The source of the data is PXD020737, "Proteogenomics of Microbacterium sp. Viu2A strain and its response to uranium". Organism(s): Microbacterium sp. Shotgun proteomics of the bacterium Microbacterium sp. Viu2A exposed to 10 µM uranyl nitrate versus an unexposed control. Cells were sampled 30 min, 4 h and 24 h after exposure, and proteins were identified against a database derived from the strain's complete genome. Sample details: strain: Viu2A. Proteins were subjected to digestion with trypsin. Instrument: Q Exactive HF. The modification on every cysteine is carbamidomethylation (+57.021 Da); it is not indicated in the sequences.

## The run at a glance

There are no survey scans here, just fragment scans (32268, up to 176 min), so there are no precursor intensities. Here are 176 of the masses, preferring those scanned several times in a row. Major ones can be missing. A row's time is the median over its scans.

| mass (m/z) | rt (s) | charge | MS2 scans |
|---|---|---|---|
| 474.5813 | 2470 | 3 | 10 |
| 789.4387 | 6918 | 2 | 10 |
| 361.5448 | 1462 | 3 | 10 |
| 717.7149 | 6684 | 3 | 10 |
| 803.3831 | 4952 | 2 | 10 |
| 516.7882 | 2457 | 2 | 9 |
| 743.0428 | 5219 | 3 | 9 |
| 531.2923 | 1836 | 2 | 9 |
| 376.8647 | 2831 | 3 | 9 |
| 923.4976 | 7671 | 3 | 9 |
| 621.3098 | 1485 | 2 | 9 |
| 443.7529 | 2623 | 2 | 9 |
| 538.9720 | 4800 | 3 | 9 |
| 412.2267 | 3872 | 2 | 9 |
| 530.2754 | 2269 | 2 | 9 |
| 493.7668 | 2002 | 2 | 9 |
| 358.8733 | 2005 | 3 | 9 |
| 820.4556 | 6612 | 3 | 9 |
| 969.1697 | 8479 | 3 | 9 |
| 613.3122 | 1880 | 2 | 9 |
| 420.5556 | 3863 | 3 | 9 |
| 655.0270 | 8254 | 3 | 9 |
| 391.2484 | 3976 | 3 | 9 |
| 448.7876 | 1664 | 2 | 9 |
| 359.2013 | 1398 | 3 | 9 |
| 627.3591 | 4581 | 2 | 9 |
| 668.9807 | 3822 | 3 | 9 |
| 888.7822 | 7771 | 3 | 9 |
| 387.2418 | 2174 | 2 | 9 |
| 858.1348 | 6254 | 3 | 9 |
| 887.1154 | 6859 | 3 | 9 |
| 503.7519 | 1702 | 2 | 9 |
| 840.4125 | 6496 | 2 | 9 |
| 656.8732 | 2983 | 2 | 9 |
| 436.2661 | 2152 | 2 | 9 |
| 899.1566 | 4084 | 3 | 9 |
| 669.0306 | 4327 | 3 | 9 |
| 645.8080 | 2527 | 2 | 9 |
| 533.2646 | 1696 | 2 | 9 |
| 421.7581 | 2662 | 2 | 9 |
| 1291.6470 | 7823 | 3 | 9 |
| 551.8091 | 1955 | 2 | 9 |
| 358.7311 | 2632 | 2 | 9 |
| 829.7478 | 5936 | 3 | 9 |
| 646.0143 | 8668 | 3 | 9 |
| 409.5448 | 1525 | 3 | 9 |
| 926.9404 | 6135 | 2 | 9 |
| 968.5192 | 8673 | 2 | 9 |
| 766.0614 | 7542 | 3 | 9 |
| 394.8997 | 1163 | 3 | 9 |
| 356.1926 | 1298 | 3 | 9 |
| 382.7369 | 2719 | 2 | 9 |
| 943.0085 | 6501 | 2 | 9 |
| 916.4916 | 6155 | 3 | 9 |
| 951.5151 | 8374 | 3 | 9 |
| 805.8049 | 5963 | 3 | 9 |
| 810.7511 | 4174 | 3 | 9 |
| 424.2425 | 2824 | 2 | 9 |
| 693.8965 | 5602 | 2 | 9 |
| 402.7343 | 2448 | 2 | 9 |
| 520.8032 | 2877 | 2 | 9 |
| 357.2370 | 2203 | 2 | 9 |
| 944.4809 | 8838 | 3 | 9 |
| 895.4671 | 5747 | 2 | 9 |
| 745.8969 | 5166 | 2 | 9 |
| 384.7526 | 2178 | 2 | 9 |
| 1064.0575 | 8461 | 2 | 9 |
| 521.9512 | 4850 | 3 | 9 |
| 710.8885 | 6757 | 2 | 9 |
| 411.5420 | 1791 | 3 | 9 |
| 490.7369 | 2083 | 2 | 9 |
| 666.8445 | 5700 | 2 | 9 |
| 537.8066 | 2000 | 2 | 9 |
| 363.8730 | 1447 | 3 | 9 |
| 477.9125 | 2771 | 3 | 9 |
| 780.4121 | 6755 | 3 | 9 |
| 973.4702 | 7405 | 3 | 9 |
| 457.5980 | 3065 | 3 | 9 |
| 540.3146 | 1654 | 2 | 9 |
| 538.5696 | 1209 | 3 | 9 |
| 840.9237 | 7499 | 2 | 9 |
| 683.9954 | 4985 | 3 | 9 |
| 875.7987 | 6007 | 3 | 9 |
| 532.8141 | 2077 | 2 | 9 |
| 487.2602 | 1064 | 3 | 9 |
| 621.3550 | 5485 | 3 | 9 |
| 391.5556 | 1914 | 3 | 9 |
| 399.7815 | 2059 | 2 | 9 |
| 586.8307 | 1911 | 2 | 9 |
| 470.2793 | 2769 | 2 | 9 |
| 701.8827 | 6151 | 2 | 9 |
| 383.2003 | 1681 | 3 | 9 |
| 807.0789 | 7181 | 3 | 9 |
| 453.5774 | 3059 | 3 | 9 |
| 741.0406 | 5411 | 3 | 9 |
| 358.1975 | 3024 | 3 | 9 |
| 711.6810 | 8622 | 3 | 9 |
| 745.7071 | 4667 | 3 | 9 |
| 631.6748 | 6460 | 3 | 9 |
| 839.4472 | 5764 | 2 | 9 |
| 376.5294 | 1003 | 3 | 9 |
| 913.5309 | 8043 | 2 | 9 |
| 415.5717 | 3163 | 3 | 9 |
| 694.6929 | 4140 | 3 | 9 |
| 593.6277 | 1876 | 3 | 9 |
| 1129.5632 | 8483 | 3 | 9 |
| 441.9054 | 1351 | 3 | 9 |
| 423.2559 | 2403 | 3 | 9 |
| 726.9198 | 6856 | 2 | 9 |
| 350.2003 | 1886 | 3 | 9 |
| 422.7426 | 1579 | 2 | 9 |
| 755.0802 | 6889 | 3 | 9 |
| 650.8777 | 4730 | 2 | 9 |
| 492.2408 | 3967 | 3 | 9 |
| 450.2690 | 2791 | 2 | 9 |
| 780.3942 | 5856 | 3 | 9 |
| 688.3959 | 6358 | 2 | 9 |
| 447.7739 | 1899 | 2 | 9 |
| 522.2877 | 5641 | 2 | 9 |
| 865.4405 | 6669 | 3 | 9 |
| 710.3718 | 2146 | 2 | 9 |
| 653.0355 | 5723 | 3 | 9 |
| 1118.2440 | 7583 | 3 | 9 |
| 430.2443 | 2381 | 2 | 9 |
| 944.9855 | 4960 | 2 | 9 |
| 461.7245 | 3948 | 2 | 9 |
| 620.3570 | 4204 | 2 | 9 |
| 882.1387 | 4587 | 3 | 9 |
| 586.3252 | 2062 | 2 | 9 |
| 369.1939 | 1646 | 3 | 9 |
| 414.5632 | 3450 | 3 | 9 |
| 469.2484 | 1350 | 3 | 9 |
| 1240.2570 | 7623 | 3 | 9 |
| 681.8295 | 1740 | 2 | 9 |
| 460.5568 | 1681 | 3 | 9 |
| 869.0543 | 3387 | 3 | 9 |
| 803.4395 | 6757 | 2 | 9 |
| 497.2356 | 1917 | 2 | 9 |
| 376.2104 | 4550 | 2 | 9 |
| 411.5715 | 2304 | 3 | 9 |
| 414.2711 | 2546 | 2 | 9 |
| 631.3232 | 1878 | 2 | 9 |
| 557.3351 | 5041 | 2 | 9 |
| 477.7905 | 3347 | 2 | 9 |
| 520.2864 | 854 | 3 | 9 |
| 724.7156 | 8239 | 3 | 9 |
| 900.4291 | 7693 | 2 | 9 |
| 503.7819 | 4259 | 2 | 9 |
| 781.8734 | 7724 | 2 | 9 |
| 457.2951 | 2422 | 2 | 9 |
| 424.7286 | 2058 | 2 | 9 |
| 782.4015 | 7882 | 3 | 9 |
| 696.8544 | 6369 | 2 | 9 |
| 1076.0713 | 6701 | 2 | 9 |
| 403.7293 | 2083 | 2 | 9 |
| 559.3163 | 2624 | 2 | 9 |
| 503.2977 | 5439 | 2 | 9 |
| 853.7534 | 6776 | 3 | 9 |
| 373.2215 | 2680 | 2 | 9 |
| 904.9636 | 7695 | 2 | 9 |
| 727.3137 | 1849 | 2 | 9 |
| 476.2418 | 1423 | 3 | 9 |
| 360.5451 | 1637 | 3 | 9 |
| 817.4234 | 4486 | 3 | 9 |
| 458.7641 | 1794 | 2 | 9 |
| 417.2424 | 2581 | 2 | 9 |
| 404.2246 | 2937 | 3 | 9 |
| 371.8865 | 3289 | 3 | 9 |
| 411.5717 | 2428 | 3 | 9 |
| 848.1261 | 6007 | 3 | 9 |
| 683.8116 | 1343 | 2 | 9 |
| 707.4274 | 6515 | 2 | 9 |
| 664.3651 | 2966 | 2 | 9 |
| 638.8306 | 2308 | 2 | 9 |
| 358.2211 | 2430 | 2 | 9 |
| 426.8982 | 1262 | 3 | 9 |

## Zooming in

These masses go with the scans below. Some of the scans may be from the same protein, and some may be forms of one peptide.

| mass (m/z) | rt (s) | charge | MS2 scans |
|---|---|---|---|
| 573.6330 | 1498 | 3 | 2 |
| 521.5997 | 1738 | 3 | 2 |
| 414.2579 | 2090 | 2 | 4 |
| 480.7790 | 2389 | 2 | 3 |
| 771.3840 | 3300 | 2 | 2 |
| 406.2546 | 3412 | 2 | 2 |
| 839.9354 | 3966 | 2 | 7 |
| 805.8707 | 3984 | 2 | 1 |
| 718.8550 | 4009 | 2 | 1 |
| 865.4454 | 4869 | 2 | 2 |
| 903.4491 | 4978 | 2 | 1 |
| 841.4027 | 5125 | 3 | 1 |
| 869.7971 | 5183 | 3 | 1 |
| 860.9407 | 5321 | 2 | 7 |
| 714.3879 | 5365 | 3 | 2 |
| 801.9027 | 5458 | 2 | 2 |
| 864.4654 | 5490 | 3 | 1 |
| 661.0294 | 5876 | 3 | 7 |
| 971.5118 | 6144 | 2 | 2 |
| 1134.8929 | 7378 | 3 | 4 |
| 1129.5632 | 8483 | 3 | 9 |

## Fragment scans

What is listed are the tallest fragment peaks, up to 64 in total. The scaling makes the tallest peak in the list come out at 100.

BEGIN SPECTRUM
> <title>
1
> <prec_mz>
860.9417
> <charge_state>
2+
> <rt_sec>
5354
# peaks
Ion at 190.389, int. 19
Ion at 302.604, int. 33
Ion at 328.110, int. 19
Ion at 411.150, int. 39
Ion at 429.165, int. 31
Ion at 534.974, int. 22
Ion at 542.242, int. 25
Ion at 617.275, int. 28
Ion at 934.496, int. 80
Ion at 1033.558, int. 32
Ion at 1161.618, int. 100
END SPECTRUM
Candidate: [+42.0106]-TDSTLGAVSATAITNTR (probable, 90%)
From: Amidohydrolase (DC432_14890, A0A2T7VZK8, Microbacterium testaceum)
Marked peaks:
* 934.496 = y9
* 1033.558 = y10
* 1161.618 = y12
* 617.275 = b6
* 328.110 = b3-H2O
* 429.165 = b4-H2O
* 542.242 = b5-H2O

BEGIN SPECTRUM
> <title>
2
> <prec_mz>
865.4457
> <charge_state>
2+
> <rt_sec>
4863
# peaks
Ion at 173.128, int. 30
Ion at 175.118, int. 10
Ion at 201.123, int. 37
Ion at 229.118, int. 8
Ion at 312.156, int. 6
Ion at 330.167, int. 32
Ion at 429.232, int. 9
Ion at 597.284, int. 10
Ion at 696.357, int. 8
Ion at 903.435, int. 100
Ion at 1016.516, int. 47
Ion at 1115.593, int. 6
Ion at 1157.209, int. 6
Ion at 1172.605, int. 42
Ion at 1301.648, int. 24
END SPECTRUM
Candidate: TVEVEGVIPVSCGIDR (secure, 99%)
From: D-inositol 3-phosphate glycosyltransferase (F6W70_00955, A0AAD3X2S0, Microbacterium maritypicum)
Marked peaks:
* 175.118 = y1
* 903.435 = y8
* 1016.516 = y9
* 1115.593 = y10
* 1172.605 = y11
* 1301.648 = y12
* 201.123 = b2
* 330.167 = b3
* 429.232 = b4
* 312.156 = b3-H2O
* 597.284 = b6-H2O
* 696.357 = b7-H2O
* 173.128 = a2
* 229.118 = internal VE

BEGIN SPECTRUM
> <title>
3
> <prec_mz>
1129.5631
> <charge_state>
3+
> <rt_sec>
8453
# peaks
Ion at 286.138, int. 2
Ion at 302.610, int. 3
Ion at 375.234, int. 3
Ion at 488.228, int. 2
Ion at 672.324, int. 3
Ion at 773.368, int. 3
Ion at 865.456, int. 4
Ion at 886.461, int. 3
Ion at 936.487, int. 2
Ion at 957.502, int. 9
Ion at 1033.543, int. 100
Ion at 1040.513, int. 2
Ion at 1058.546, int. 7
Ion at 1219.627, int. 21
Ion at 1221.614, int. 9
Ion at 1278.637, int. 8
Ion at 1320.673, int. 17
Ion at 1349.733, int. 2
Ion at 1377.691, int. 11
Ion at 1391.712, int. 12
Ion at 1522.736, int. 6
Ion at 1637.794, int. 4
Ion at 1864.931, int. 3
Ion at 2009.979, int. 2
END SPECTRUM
Candidate: GRESLETLATYGVTTGLDMATWPASQFQSLR (secure, 99%)
From: Amidohydrolase (DC432_14890, A0A2T7VZK8, Microbacterium testaceum)
Marked peaks:
* 375.234 = y3
* 865.456 = y7
* 936.487 = y8
* 1033.543 = y9
* 1219.627 = y10
* 1320.673 = y11
* 1391.712 = y12
* 1522.736 = y13
* 1637.794 = y14
* 2009.979 = y18
* 672.324 = b6
* 773.368 = b7
* 886.461 = b8
* 957.502 = b9
* 1058.546 = b10
* 1221.614 = b11
* 1278.637 = b12
* 1377.691 = b13
* 1864.931 = b18
* 286.138 = internal GLD

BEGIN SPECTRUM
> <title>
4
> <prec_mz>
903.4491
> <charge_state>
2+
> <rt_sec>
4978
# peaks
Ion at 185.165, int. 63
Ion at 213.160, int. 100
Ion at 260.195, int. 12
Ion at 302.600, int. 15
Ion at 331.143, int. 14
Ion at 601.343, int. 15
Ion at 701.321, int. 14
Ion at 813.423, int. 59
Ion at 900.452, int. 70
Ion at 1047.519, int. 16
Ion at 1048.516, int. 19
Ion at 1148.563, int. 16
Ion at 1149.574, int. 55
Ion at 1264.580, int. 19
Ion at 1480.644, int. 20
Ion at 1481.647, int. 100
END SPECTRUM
Candidate: IVIGCDTFSPDINGAAR (probable, 90%)
From: D-inositol 3-phosphate glycosyltransferase (F6W70_00955, A0AAD3X2S0, Microbacterium maritypicum)
Marked peaks:
* 601.343 = y6
* 813.423 = y8
* 900.452 = y9
* 1047.519 = y10
* 1148.563 = y11
* 1480.644 = y14
* 213.160 = b2
* 185.165 = a2
* 331.143 = internal IGC
* 1048.516 = y10 isotope

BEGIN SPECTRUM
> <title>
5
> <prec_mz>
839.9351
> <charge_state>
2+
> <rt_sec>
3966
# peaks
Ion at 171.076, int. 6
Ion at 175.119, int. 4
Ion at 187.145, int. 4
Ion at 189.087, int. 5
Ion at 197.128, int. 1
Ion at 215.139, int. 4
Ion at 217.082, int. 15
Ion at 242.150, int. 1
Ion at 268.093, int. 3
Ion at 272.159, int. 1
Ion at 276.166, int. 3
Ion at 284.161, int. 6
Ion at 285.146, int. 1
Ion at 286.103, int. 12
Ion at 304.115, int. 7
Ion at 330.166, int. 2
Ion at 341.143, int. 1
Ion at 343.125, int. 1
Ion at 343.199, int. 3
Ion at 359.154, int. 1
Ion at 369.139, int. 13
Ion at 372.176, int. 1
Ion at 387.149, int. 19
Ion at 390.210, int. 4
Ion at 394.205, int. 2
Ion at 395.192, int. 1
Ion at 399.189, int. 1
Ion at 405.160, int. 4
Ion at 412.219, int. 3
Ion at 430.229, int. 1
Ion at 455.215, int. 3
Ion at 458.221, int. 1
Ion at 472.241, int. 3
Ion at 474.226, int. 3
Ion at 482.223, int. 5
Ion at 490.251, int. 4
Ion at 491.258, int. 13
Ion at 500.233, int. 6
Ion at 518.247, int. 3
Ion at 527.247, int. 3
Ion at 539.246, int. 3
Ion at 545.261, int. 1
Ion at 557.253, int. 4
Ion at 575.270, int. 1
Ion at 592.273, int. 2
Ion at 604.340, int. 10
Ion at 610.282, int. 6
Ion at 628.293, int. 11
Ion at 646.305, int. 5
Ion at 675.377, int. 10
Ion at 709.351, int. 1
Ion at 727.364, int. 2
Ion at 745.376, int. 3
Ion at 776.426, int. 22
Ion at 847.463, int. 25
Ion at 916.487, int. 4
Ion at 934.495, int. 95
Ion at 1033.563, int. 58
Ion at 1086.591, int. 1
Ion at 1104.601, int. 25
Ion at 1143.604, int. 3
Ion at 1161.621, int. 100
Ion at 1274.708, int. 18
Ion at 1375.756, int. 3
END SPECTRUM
Against scan 1, this peptide measures about 42.01 Da lighter. Recurring here: that scan's y9, y10 and y12. Shifted by that mass: scan 1's b6 to 575.270.
Candidate: TDSTLGAVSATAITNTR (secure, 99%)
From: Amidohydrolase (DC432_14890, A0A2T7VZK8, Microbacterium testaceum)
Marked peaks:
* 175.119 = y1
* 276.166 = y2
* 390.210 = y3
* 491.258 = y4
* 604.340 = y5
* 675.377 = y6
* 776.426 = y7
* 847.463 = y8
* 934.495 = y9
* 1033.563 = y10
* 1104.601 = y11
* 1161.621 = y12
* 1274.708 = y13
* 1375.756 = y14
* 217.082 = b2
* 304.115 = b3
* 405.160 = b4
* 518.247 = b5
* 575.270 = b6
* 646.305 = b7
* 745.376 = b8
* 474.226 = y4-NH3
* 916.487 = y9-H2O
* 1086.591 = y11-H2O
* 1143.604 = y12-H2O
* 286.103 = b3-H2O
* 387.149 = b4-H2O
* 500.233 = b5-H2O
* 557.253 = b6-H2O
* 628.293 = b7-H2O
* 727.364 = b8-H2O
* 189.087 = a2
* 490.251 = a5
* 187.145 = internal TL-CO
* 197.128 = internal TL-H2O
* 215.139 = internal TL
* 242.150 = internal LGA
* 272.159 = internal TLG
* 343.199 = internal TLGA
* 430.229 = internal ITNT

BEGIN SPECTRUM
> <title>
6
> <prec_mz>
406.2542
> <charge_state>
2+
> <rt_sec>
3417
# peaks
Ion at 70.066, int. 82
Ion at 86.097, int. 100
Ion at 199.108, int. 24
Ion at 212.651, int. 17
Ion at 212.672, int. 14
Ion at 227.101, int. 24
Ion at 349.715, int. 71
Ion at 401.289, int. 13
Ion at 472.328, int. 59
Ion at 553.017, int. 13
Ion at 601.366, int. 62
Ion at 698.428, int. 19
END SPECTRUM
Candidate: LPEALLR (secure, 99%)
From: a variant or close relative of Glycine dehydrogenase (decarboxylating) (gcvP, A0AAJ5SK22, Microbacterium maritypicum)
Marked peaks:
* 401.289 = y3
* 472.328 = y4
* 601.366 = y5
* 698.428 = y6
* 349.715 = y6(2+)
* 70.066 = imm(P)
* 86.097 = imm(L/I)

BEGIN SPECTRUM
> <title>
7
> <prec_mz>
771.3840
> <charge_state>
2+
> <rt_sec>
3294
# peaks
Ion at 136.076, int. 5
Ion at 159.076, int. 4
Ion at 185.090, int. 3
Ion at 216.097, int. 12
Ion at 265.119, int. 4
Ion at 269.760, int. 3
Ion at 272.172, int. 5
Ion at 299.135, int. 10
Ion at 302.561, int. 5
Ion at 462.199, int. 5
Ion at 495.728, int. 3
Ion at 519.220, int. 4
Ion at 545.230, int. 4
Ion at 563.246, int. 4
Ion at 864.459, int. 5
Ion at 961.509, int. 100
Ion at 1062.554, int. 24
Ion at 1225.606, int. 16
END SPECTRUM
Candidate: TGGTYTPSAGTIYPR (secure, 99%)
From: PadR family transcriptional regulator (NMQ05_02115, A0ACD4B7I6, Microbacterium maritypicum)
Marked peaks:
* 272.172 = y2
* 864.459 = y8
* 961.509 = y9
* 1062.554 = y10
* 1225.606 = y11
* 159.076 = b2
* 216.097 = b3
* 299.135 = b4-H2O
* 462.199 = b5-H2O
* 563.246 = b6-H2O
* 185.090 = internal PS
* 265.119 = internal TY
* 136.076 = imm(Y)

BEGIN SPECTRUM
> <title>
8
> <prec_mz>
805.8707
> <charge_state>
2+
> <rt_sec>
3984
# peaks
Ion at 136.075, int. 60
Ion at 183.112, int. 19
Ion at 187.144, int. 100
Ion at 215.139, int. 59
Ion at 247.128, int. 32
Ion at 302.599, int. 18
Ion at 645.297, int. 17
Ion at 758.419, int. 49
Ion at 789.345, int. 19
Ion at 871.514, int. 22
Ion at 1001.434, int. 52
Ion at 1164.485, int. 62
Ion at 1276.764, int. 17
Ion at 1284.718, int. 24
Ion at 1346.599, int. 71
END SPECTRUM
Candidate: LSSGHYSGPDYVTID (probable, 90%)
From: Deoxyribose-phosphate aldolase (deoC, A0ACD4BAI1, Microbacterium maritypicum)
Marked peaks:
* 247.128 = y2
* 645.297 = b6
* 789.345 = b8
* 1001.434 = b10
* 1164.485 = b11
* 183.112 = b2-H2O
* 1346.599 = b13-H2O
* 187.144 = internal TI-CO
* 215.139 = internal TI
* 136.075 = imm(Y)

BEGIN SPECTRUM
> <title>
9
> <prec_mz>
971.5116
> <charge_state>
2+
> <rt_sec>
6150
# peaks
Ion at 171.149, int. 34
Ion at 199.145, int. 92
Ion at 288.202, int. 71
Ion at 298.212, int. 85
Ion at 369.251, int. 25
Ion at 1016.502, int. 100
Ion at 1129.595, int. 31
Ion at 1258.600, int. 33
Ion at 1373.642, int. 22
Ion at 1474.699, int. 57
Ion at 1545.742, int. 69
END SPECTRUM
Candidate: VVVVATDELGNVDLDDLR (probable, 90%)
From: Glycine dehydrogenase (decarboxylating) (gcvP, A0AAJ5SK22, Microbacterium maritypicum)
Marked peaks:
* 288.202 = y2
* 1016.502 = y9
* 1129.595 = y10
* 1373.642 = y12
* 1474.699 = y13
* 1545.742 = y14
* 199.145 = b2
* 298.212 = b3
* 171.149 = a2
* 369.251 = internal VVVA

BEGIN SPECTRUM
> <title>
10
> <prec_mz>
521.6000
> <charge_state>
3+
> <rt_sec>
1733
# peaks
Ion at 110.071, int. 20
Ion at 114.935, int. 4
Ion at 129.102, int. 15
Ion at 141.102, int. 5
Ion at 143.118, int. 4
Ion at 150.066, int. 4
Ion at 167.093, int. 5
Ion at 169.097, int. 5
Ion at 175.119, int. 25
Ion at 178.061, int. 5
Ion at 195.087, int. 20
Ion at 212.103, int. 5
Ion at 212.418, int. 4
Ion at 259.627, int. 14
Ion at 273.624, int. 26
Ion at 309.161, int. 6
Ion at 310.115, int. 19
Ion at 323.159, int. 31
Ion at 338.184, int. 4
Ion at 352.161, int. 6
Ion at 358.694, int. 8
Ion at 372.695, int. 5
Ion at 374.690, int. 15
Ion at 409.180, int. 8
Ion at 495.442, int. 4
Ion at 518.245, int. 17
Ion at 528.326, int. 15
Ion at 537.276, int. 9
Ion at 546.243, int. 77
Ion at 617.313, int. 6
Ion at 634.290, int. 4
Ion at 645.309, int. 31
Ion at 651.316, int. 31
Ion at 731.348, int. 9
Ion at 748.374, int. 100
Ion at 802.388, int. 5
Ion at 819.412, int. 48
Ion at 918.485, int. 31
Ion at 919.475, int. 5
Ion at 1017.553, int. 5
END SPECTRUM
Candidate: GHDVHVVAPNQAYR (secure, 99%)
From: D-inositol 3-phosphate glycosyltransferase (F6W70_00955, A0AAD3X2S0, Microbacterium maritypicum)
Marked peaks:
* 175.119 = y1
* 338.184 = y2
* 537.276 = y4
* 651.316 = y5
* 748.374 = y6
* 374.690 = y6(2+)
* 819.412 = y7
* 918.485 = y8
* 1017.553 = y9
* 195.087 = b2
* 310.115 = b3
* 409.180 = b4
* 546.243 = b5
* 273.624 = b5(2+)
* 645.309 = b6
* 323.159 = b6(2+)
* 372.695 = b7(2+)
* 634.290 = y5-NH3
* 731.348 = y6-NH3
* 802.388 = y7-NH3
* 167.093 = a2
* 518.245 = a5
* 617.313 = a6
* 141.102 = internal AP-CO
* 169.097 = internal AP
* 212.103 = internal PN
* 352.161 = internal HDV
* 110.071 = imm(H)

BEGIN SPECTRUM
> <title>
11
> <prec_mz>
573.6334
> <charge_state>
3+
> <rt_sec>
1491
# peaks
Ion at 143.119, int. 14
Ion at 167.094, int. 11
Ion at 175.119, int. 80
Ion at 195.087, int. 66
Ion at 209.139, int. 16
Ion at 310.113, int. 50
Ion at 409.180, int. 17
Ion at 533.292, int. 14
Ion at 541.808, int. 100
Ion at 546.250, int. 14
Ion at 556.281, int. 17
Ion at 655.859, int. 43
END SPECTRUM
Compared with scan 10, this peptide measures about 156.10 Da heavier. Recurring here: scan 10's b2, b3, b4, b5 and y1.
Candidate: GHDVHVVAPNQAYRR (probable, 90%)
From: D-inositol 3-phosphate glycosyltransferase (F6W70_00955, A0AAD3X2S0, Microbacterium maritypicum)
Marked peaks:
* 175.119 = y1
* 655.859 = y11(2+)
* 195.087 = b2
* 310.113 = b3
* 409.180 = b4
* 546.250 = b5
* 167.094 = a2

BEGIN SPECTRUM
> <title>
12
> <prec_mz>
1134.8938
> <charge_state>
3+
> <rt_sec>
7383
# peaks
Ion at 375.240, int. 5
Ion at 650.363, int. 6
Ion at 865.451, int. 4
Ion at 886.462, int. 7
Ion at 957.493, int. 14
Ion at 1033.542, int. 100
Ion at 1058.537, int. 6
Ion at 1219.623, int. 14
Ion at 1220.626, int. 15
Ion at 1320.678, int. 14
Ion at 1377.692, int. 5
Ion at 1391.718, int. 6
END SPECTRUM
Compared with scan 3, the neutral mass is about 15.99 Da heavier. The peaks in common include that scan's b10, b13, y3, y7, y9, y10, y11 and y12.
Candidate: GRESLETLATYGVTTGLDM[+15.9949]ATWPASQFQSLR (probable, 90%)
From: Amidohydrolase (DC432_14890, A0A2T7VZK8, Microbacterium testaceum)
Marked peaks:
* 375.240 = y3
* 650.363 = y5
* 865.451 = y7
* 1033.542 = y9
* 1219.623 = y10
* 1320.678 = y11
* 1391.718 = y12
* 886.462 = b8
* 957.493 = b9
* 1058.537 = b10
* 1377.692 = b13
* 1220.626 = y10 isotope

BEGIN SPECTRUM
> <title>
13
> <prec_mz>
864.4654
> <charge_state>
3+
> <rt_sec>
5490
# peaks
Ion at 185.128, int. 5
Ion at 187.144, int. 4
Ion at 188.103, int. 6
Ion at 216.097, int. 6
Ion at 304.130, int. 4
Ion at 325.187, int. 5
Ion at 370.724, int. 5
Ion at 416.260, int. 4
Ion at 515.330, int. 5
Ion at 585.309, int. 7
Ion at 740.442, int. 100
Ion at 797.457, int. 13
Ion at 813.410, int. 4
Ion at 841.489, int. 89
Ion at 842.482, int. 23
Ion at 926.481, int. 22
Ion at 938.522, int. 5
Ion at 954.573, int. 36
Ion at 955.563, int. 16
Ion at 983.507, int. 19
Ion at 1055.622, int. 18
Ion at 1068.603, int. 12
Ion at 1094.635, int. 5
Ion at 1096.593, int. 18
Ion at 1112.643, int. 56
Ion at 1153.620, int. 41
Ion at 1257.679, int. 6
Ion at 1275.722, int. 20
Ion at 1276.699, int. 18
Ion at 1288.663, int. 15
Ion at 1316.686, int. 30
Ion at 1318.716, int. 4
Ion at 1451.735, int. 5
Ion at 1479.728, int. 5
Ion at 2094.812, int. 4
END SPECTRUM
Candidate: NTVNRPMIGLGYYGTITPQVIQR (secure, 99%)
From: Glycine dehydrogenase (decarboxylating) (gcvP, A0AAJ5SK22, Microbacterium maritypicum)
Marked peaks:
* 416.260 = y3
* 515.330 = y4
* 740.442 = y6
* 370.724 = y6(2+)
* 841.489 = y7
* 954.573 = y8
* 1055.622 = y9
* 1112.643 = y10
* 216.097 = b2
* 585.309 = b5
* 813.410 = b7
* 926.481 = b8
* 983.507 = b9
* 1096.593 = b10
* 1153.620 = b11
* 1316.686 = b12
* 1479.728 = b13
* 1094.635 = y10-H2O
* 188.103 = a2
* 1068.603 = a10
* 325.187 = internal PQV

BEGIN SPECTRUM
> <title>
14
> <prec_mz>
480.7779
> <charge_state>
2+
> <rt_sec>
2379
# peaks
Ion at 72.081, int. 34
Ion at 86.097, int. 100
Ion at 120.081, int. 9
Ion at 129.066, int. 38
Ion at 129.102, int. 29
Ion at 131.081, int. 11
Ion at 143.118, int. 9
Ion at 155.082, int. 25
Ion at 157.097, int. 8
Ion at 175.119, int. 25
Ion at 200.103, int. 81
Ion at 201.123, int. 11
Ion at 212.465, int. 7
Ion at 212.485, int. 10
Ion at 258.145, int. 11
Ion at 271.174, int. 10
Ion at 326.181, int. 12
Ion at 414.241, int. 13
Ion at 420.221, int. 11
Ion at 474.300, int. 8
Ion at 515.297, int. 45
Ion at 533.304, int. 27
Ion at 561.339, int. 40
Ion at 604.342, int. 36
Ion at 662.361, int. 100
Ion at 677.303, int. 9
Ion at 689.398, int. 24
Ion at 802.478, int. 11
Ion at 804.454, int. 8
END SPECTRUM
Candidate: GVTVALSASR (probable, 95%)
From: PadR family transcriptional regulator (NMQ05_02115, A0ACD4B7I6, Microbacterium maritypicum)
Marked peaks:
* 175.119 = y1
* 420.221 = y4
* 533.304 = y5
* 604.342 = y6
* 804.454 = y8
* 157.097 = b2
* 258.145 = b3
* 515.297 = y5-H2O
* 129.102 = a2
* 201.123 = internal VT
* 72.081 = imm(V)
* 86.097 = imm(L/I)

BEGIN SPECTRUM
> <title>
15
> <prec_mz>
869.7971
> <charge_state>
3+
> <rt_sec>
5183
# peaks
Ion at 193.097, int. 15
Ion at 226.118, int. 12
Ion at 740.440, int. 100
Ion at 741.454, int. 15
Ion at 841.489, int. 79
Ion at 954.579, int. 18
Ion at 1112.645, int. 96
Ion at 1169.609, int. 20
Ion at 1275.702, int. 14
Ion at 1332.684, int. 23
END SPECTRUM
Relative to scan 13, this peptide measures about 16.00 Da heavier. Recurring here: that scan's y6, y7, y8 and y10. Moved by the same mass: scan 13's b11 to 1169.609, b12 to 1332.684.
Candidate: NTVNRPM[+15.9949]IGLGYYGTITPQVIQR (probable, 90%)
From: Glycine dehydrogenase (decarboxylating) (gcvP, A0AAJ5SK22, Microbacterium maritypicum)
Marked peaks:
* 740.440 = y6
* 841.489 = y7
* 954.579 = y8
* 1112.645 = y10
* 1275.702 = y11
* 1169.609 = b11
* 1332.684 = b12
* 226.118 = internal PQ

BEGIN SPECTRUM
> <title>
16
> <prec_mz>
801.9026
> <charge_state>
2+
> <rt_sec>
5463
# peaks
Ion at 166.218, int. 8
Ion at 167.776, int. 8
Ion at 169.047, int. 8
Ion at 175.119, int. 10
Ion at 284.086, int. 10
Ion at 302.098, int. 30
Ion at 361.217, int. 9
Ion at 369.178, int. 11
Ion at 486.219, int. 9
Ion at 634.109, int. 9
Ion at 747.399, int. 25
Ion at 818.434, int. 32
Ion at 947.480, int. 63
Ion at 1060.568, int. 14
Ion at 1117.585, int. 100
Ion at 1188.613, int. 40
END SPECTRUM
Candidate: EGDLAGIEAGLTDSVR (secure, 99%)
From: PadR family transcriptional regulator (NMQ05_02115, A0ACD4B7I6, Microbacterium maritypicum)
Marked peaks:
* 175.119 = y1
* 361.217 = y3
* 747.399 = y7
* 818.434 = y8
* 947.480 = y9
* 1060.568 = y10
* 1117.585 = y11
* 1188.613 = y12
* 302.098 = b3
* 486.219 = b5
* 284.086 = b3-H2O

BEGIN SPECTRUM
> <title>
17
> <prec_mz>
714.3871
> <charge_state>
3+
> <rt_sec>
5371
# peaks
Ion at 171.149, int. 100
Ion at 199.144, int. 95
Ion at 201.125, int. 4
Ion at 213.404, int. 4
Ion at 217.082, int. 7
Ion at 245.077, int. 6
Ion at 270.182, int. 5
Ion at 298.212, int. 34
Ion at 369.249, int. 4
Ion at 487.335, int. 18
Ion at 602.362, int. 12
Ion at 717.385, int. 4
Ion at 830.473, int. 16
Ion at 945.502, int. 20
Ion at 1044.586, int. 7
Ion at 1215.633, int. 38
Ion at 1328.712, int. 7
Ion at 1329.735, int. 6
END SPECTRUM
Relative to scan 9, the neutral mass is about 199.13 Da heavier. Recurring here: scan 9's b2 and b3. Moved by the same mass: scan 9's y2 to 487.335 (y4 here), y9 to 1215.633 (y11 here), y10 to 1328.712 (y12 here).
Candidate: VVVVATDELGNVDLDDLRAK (secure, 99%)
From: Glycine dehydrogenase (decarboxylating) (gcvP, A0AAJ5SK22, Microbacterium maritypicum)
Marked peaks:
* 487.335 = y4
* 602.362 = y5
* 717.385 = y6
* 830.473 = y7
* 945.502 = y8
* 1215.633 = y11
* 1328.712 = y12
* 199.144 = b2
* 298.212 = b3
* 201.125 = y2-NH3
* 171.149 = a2
* 217.082 = internal TD
* 245.077 = internal DE
* 270.182 = internal VVA
* 369.249 = internal VVVA

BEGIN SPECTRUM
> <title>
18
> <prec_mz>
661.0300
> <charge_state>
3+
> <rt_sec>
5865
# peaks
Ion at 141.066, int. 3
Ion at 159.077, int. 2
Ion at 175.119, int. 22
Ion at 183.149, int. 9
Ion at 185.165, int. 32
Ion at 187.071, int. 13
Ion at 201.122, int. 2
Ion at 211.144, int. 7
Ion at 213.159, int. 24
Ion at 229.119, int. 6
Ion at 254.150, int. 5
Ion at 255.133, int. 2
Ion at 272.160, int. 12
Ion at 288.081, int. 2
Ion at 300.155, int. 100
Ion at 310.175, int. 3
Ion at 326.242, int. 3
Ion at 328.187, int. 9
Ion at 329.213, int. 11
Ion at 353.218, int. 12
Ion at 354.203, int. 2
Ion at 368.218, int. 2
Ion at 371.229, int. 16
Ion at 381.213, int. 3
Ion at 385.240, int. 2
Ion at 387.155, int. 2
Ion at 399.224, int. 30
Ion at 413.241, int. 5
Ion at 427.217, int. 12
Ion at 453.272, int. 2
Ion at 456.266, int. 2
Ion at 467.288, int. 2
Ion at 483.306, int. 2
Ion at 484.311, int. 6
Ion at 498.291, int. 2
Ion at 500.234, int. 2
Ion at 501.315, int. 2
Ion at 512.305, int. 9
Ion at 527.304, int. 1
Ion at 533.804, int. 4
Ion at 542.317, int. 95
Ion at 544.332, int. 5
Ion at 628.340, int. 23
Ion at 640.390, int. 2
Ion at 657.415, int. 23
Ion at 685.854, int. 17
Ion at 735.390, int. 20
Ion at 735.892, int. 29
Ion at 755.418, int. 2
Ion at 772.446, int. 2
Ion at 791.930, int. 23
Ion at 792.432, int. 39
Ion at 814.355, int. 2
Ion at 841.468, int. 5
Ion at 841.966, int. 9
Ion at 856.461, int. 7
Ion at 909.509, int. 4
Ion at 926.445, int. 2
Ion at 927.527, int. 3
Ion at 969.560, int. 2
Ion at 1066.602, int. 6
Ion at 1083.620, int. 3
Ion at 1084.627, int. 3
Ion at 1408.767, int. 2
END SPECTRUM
Candidate: ADLVLVDGDPLTDIAAARR (secure, 99%)
From: Amidohydrolase (DC432_14890, A0A2T7VZK8, Microbacterium testaceum)
Marked peaks:
* 175.119 = y1
* 544.332 = y5
* 657.415 = y6
* 329.213 = y6(2+)
* 772.446 = y7
* 1083.620 = y10
* 542.317 = y10(2+)
* 628.340 = y12(2+)
* 685.854 = y13(2+)
* 735.390 = y14(2+)
* 791.930 = y15(2+)
* 841.468 = y16(2+)
* 187.071 = b2
* 300.155 = b3
* 399.224 = b4
* 512.305 = b5
* 456.266 = y4-NH3
* 527.304 = y5-NH3
* 640.390 = y6-NH3
* 755.418 = y7-NH3
* 856.461 = y8-NH3
* 1066.602 = y10-NH3
* 533.804 = y10-NH3(2+)
* 381.213 = b4-H2O
* 159.077 = a2
* 272.160 = a3
* 371.229 = a4
* 484.311 = a5
* 183.149 = internal PL-CO
* 185.165 = internal LV-CO
* 201.122 = internal DL-CO
* 211.144 = internal PL
* 213.159 = internal LV
* 229.119 = internal DL
* 288.081 = internal DGD
* 326.242 = internal LVL
* 328.187 = internal DLV
* 427.217 = internal DPLT
* 735.892 = y14(2+) isotope
* 792.432 = y15(2+) isotope
* 841.966 = y16(2+) isotope
* 1084.627 = y10 isotope

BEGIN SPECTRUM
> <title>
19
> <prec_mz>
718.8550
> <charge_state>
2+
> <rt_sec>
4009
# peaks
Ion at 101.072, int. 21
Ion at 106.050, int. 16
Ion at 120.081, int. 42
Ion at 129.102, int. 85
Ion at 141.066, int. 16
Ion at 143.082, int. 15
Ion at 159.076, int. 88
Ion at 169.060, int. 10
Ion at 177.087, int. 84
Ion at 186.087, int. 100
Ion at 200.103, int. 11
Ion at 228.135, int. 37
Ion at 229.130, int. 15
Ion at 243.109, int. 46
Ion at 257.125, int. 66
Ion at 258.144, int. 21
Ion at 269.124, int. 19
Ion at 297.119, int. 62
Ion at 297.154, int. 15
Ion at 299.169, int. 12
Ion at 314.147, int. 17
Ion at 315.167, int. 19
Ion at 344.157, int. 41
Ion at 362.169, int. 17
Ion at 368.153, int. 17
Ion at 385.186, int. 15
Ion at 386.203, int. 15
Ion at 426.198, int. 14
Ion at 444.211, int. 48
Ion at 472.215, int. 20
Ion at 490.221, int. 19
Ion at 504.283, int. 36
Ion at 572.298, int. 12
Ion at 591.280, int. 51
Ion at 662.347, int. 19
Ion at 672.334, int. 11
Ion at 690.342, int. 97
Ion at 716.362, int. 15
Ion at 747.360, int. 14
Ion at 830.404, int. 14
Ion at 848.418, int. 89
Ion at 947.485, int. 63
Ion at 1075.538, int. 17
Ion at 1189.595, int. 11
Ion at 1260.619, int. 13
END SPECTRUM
Candidate: DAKEFVSAVQGGAAS (secure, 99%)
From: Acid-resistance membrane protein (yijH, A0A4Y4B6G5, Microbacterium maritypicum)
Marked peaks:
* 106.050 = y1
* 177.087 = y2
* 362.169 = y5
* 490.221 = y6
* 747.360 = y9
* 315.167 = b3
* 444.211 = b4
* 591.280 = b5
* 690.342 = b6
* 848.418 = b8
* 947.485 = b9
* 1075.538 = b10
* 1189.595 = b12
* 1260.619 = b13
* 344.157 = y5-H2O
* 472.215 = y6-H2O
* 169.060 = b2-H2O
* 297.154 = b3-H2O
* 426.198 = b4-H2O
* 672.334 = b6-H2O
* 830.404 = b8-H2O
* 159.076 = a2
* 662.347 = a6
* 143.082 = internal AA
* 186.087 = internal QG
* 200.103 = internal GAA
* 228.135 = internal VQ
* 243.109 = internal QGG
* 257.125 = internal GGAA
* 258.144 = internal KE
* 299.169 = internal AVQ
* 314.147 = internal QGGA
* 386.203 = internal SAVQ
* 504.283 = internal KEFV
* 101.072 = imm(Q)
* 120.081 = imm(F)

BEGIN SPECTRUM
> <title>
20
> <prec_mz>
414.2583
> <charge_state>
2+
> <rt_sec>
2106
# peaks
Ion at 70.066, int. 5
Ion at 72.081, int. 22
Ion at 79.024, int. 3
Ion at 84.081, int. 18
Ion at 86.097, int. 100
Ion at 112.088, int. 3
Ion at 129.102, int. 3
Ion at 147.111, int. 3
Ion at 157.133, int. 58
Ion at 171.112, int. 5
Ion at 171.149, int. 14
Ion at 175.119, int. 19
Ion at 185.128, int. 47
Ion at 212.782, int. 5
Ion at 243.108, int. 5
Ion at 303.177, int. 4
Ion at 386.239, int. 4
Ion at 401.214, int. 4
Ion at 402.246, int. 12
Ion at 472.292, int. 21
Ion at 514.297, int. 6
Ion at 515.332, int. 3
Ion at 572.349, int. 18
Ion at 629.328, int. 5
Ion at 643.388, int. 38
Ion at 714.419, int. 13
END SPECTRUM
Candidate: LAAGLVQR (secure, 99%)
From: D-inositol 3-phosphate glycosyltransferase (F6W70_00955, A0AAD3X2S0, Microbacterium maritypicum)
Marked peaks:
* 175.119 = y1
* 303.177 = y2
* 402.246 = y3
* 515.332 = y4
* 572.349 = y5
* 643.388 = y6
* 714.419 = y7
* 185.128 = b2
* 157.133 = a2
* 171.112 = internal GL
* 72.081 = imm(V)
* 86.097 = imm(L/I)
* 112.088 = imm(R-NH3)

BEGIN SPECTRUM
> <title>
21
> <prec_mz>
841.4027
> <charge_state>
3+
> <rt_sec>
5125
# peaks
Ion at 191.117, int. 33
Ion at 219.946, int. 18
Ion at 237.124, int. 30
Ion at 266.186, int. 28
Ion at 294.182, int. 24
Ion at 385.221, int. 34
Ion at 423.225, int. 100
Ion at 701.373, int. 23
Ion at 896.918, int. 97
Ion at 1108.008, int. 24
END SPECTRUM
Candidate: RIDQAYGDRNLVCACPPVEAFA (uncertain, 60%)
From: Glycine dehydrogenase (decarboxylating) (gcvP, A0AAJ5SK22, Microbacterium maritypicum), if the peptide is right
Marked peaks:
* 237.124 = y2
* 385.221 = b3
* 701.373 = b12(2+)
* 896.918 = b15(2+)
* 294.182 = internal PPV
* 423.225 = internal PPVE

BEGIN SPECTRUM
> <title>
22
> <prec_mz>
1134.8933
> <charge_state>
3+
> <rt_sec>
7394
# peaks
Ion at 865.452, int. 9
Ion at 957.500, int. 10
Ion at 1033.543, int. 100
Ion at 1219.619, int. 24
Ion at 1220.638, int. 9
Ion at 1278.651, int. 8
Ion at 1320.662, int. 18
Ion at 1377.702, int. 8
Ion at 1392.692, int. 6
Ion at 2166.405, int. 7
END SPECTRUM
Same precursor as scan 12 and at about the same time. Shared peaks include that scan's b9, b13, y7, y9, y10 and y11.
Candidate: GRESLETLATYGVTTGLDM[+15.9949]ATWPASQFQSLR (uncertain, 60%)
From: Amidohydrolase (DC432_14890, A0A2T7VZK8, Microbacterium testaceum), if the peptide is right
Marked peaks:
* 865.452 = y7
* 1033.543 = y9
* 1219.619 = y10
* 1320.662 = y11
* 957.500 = b9
* 1377.702 = b13

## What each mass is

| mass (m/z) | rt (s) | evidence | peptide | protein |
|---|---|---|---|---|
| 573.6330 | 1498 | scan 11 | GHDVHVVAPNQAYRR | D-inositol 3-phosphate glycosyltransferase (A0AAD3X2S0) |
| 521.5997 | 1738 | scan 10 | GHDVHVVAPNQAYR | D-inositol 3-phosphate glycosyltransferase (A0AAD3X2S0) |
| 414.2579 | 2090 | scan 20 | LAAGLVQR | D-inositol 3-phosphate glycosyltransferase (A0AAD3X2S0) |
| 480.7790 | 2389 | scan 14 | GVTVALSASR | PadR family transcriptional regulator (A0ACD4B7I6) |
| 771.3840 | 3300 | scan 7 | TGGTYTPSAGTIYPR | PadR family transcriptional regulator (A0ACD4B7I6) |
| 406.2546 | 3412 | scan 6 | LPEALLR | a variant or close relative of gcvP |
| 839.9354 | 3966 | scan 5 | TDSTLGAVSATAITNTR | Amidohydrolase (A0A2T7VZK8) |
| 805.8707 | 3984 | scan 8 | LSSGHYSGPDYVTID | deoC |
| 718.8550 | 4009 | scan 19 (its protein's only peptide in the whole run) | DAKEFVSAVQGGAAS | yijH (rests on one peptide) |
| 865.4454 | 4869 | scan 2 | TVEVEGVIPVSCGIDR | D-inositol 3-phosphate glycosyltransferase (A0AAD3X2S0) |
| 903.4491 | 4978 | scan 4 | IVIGCDTFSPDINGAAR | D-inositol 3-phosphate glycosyltransferase (A0AAD3X2S0) |
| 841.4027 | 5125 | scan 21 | RIDQAYGDRNLVCACPPVEAFA (uncertain) | gcvP, if the peptide is right |
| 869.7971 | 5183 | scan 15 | NTVNRPM[+15.9949]IGLGYYGTITPQVIQR | gcvP |
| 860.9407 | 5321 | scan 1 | [+42.0106]-TDSTLGAVSATAITNTR | Amidohydrolase (A0A2T7VZK8) |
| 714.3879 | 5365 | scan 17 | VVVVATDELGNVDLDDLRAK | gcvP |
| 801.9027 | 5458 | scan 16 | EGDLAGIEAGLTDSVR | PadR family transcriptional regulator (A0ACD4B7I6) |
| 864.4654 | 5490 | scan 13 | NTVNRPMIGLGYYGTITPQVIQR | gcvP |
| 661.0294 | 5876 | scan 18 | ADLVLVDGDPLTDIAAARR | Amidohydrolase (A0A2T7VZK8) |
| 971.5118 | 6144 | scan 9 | VVVVATDELGNVDLDDLR | gcvP |
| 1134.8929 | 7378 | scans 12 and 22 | GRESLETLATYGVTTGLDM[+15.9949]ATWPASQFQSLR | Amidohydrolase (A0A2T7VZK8) |
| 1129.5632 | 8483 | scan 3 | GRESLETLATYGVTTGLDMATWPASQFQSLR | Amidohydrolase (A0A2T7VZK8) |

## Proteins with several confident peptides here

- Scans 1, 3, 5, 12 and 18: 3 peptides of Amidohydrolase (DC432_14890, A0A2T7VZK8, Microbacterium testaceum). These scans cover residues 2-18, 74-104 and 359-377 of its 388 residues. Scan 22 may belong here too.
- Scans 2, 4, 10, 11 and 20: 5 peptides of D-inositol 3-phosphate glycosyltransferase (F6W70_00955, A0AAD3X2S0, Microbacterium maritypicum). These scans cover residues 27-43, 48-70 and 203-218 of its 410 residues.
- Scans 6, 9, 13, 15 and 17: 4 peptides of Glycine dehydrogenase (decarboxylating) (gcvP, A0AAJ5SK22, Microbacterium maritypicum) or of its close relatives. Scan 21 may belong here too.
- Scans 7, 14 and 16: 3 peptides of PadR family transcriptional regulator (NMQ05_02115, A0ACD4B7I6, Microbacterium maritypicum). These scans cover residues 37-51, 86-101 and 198-207 of its 208 residues.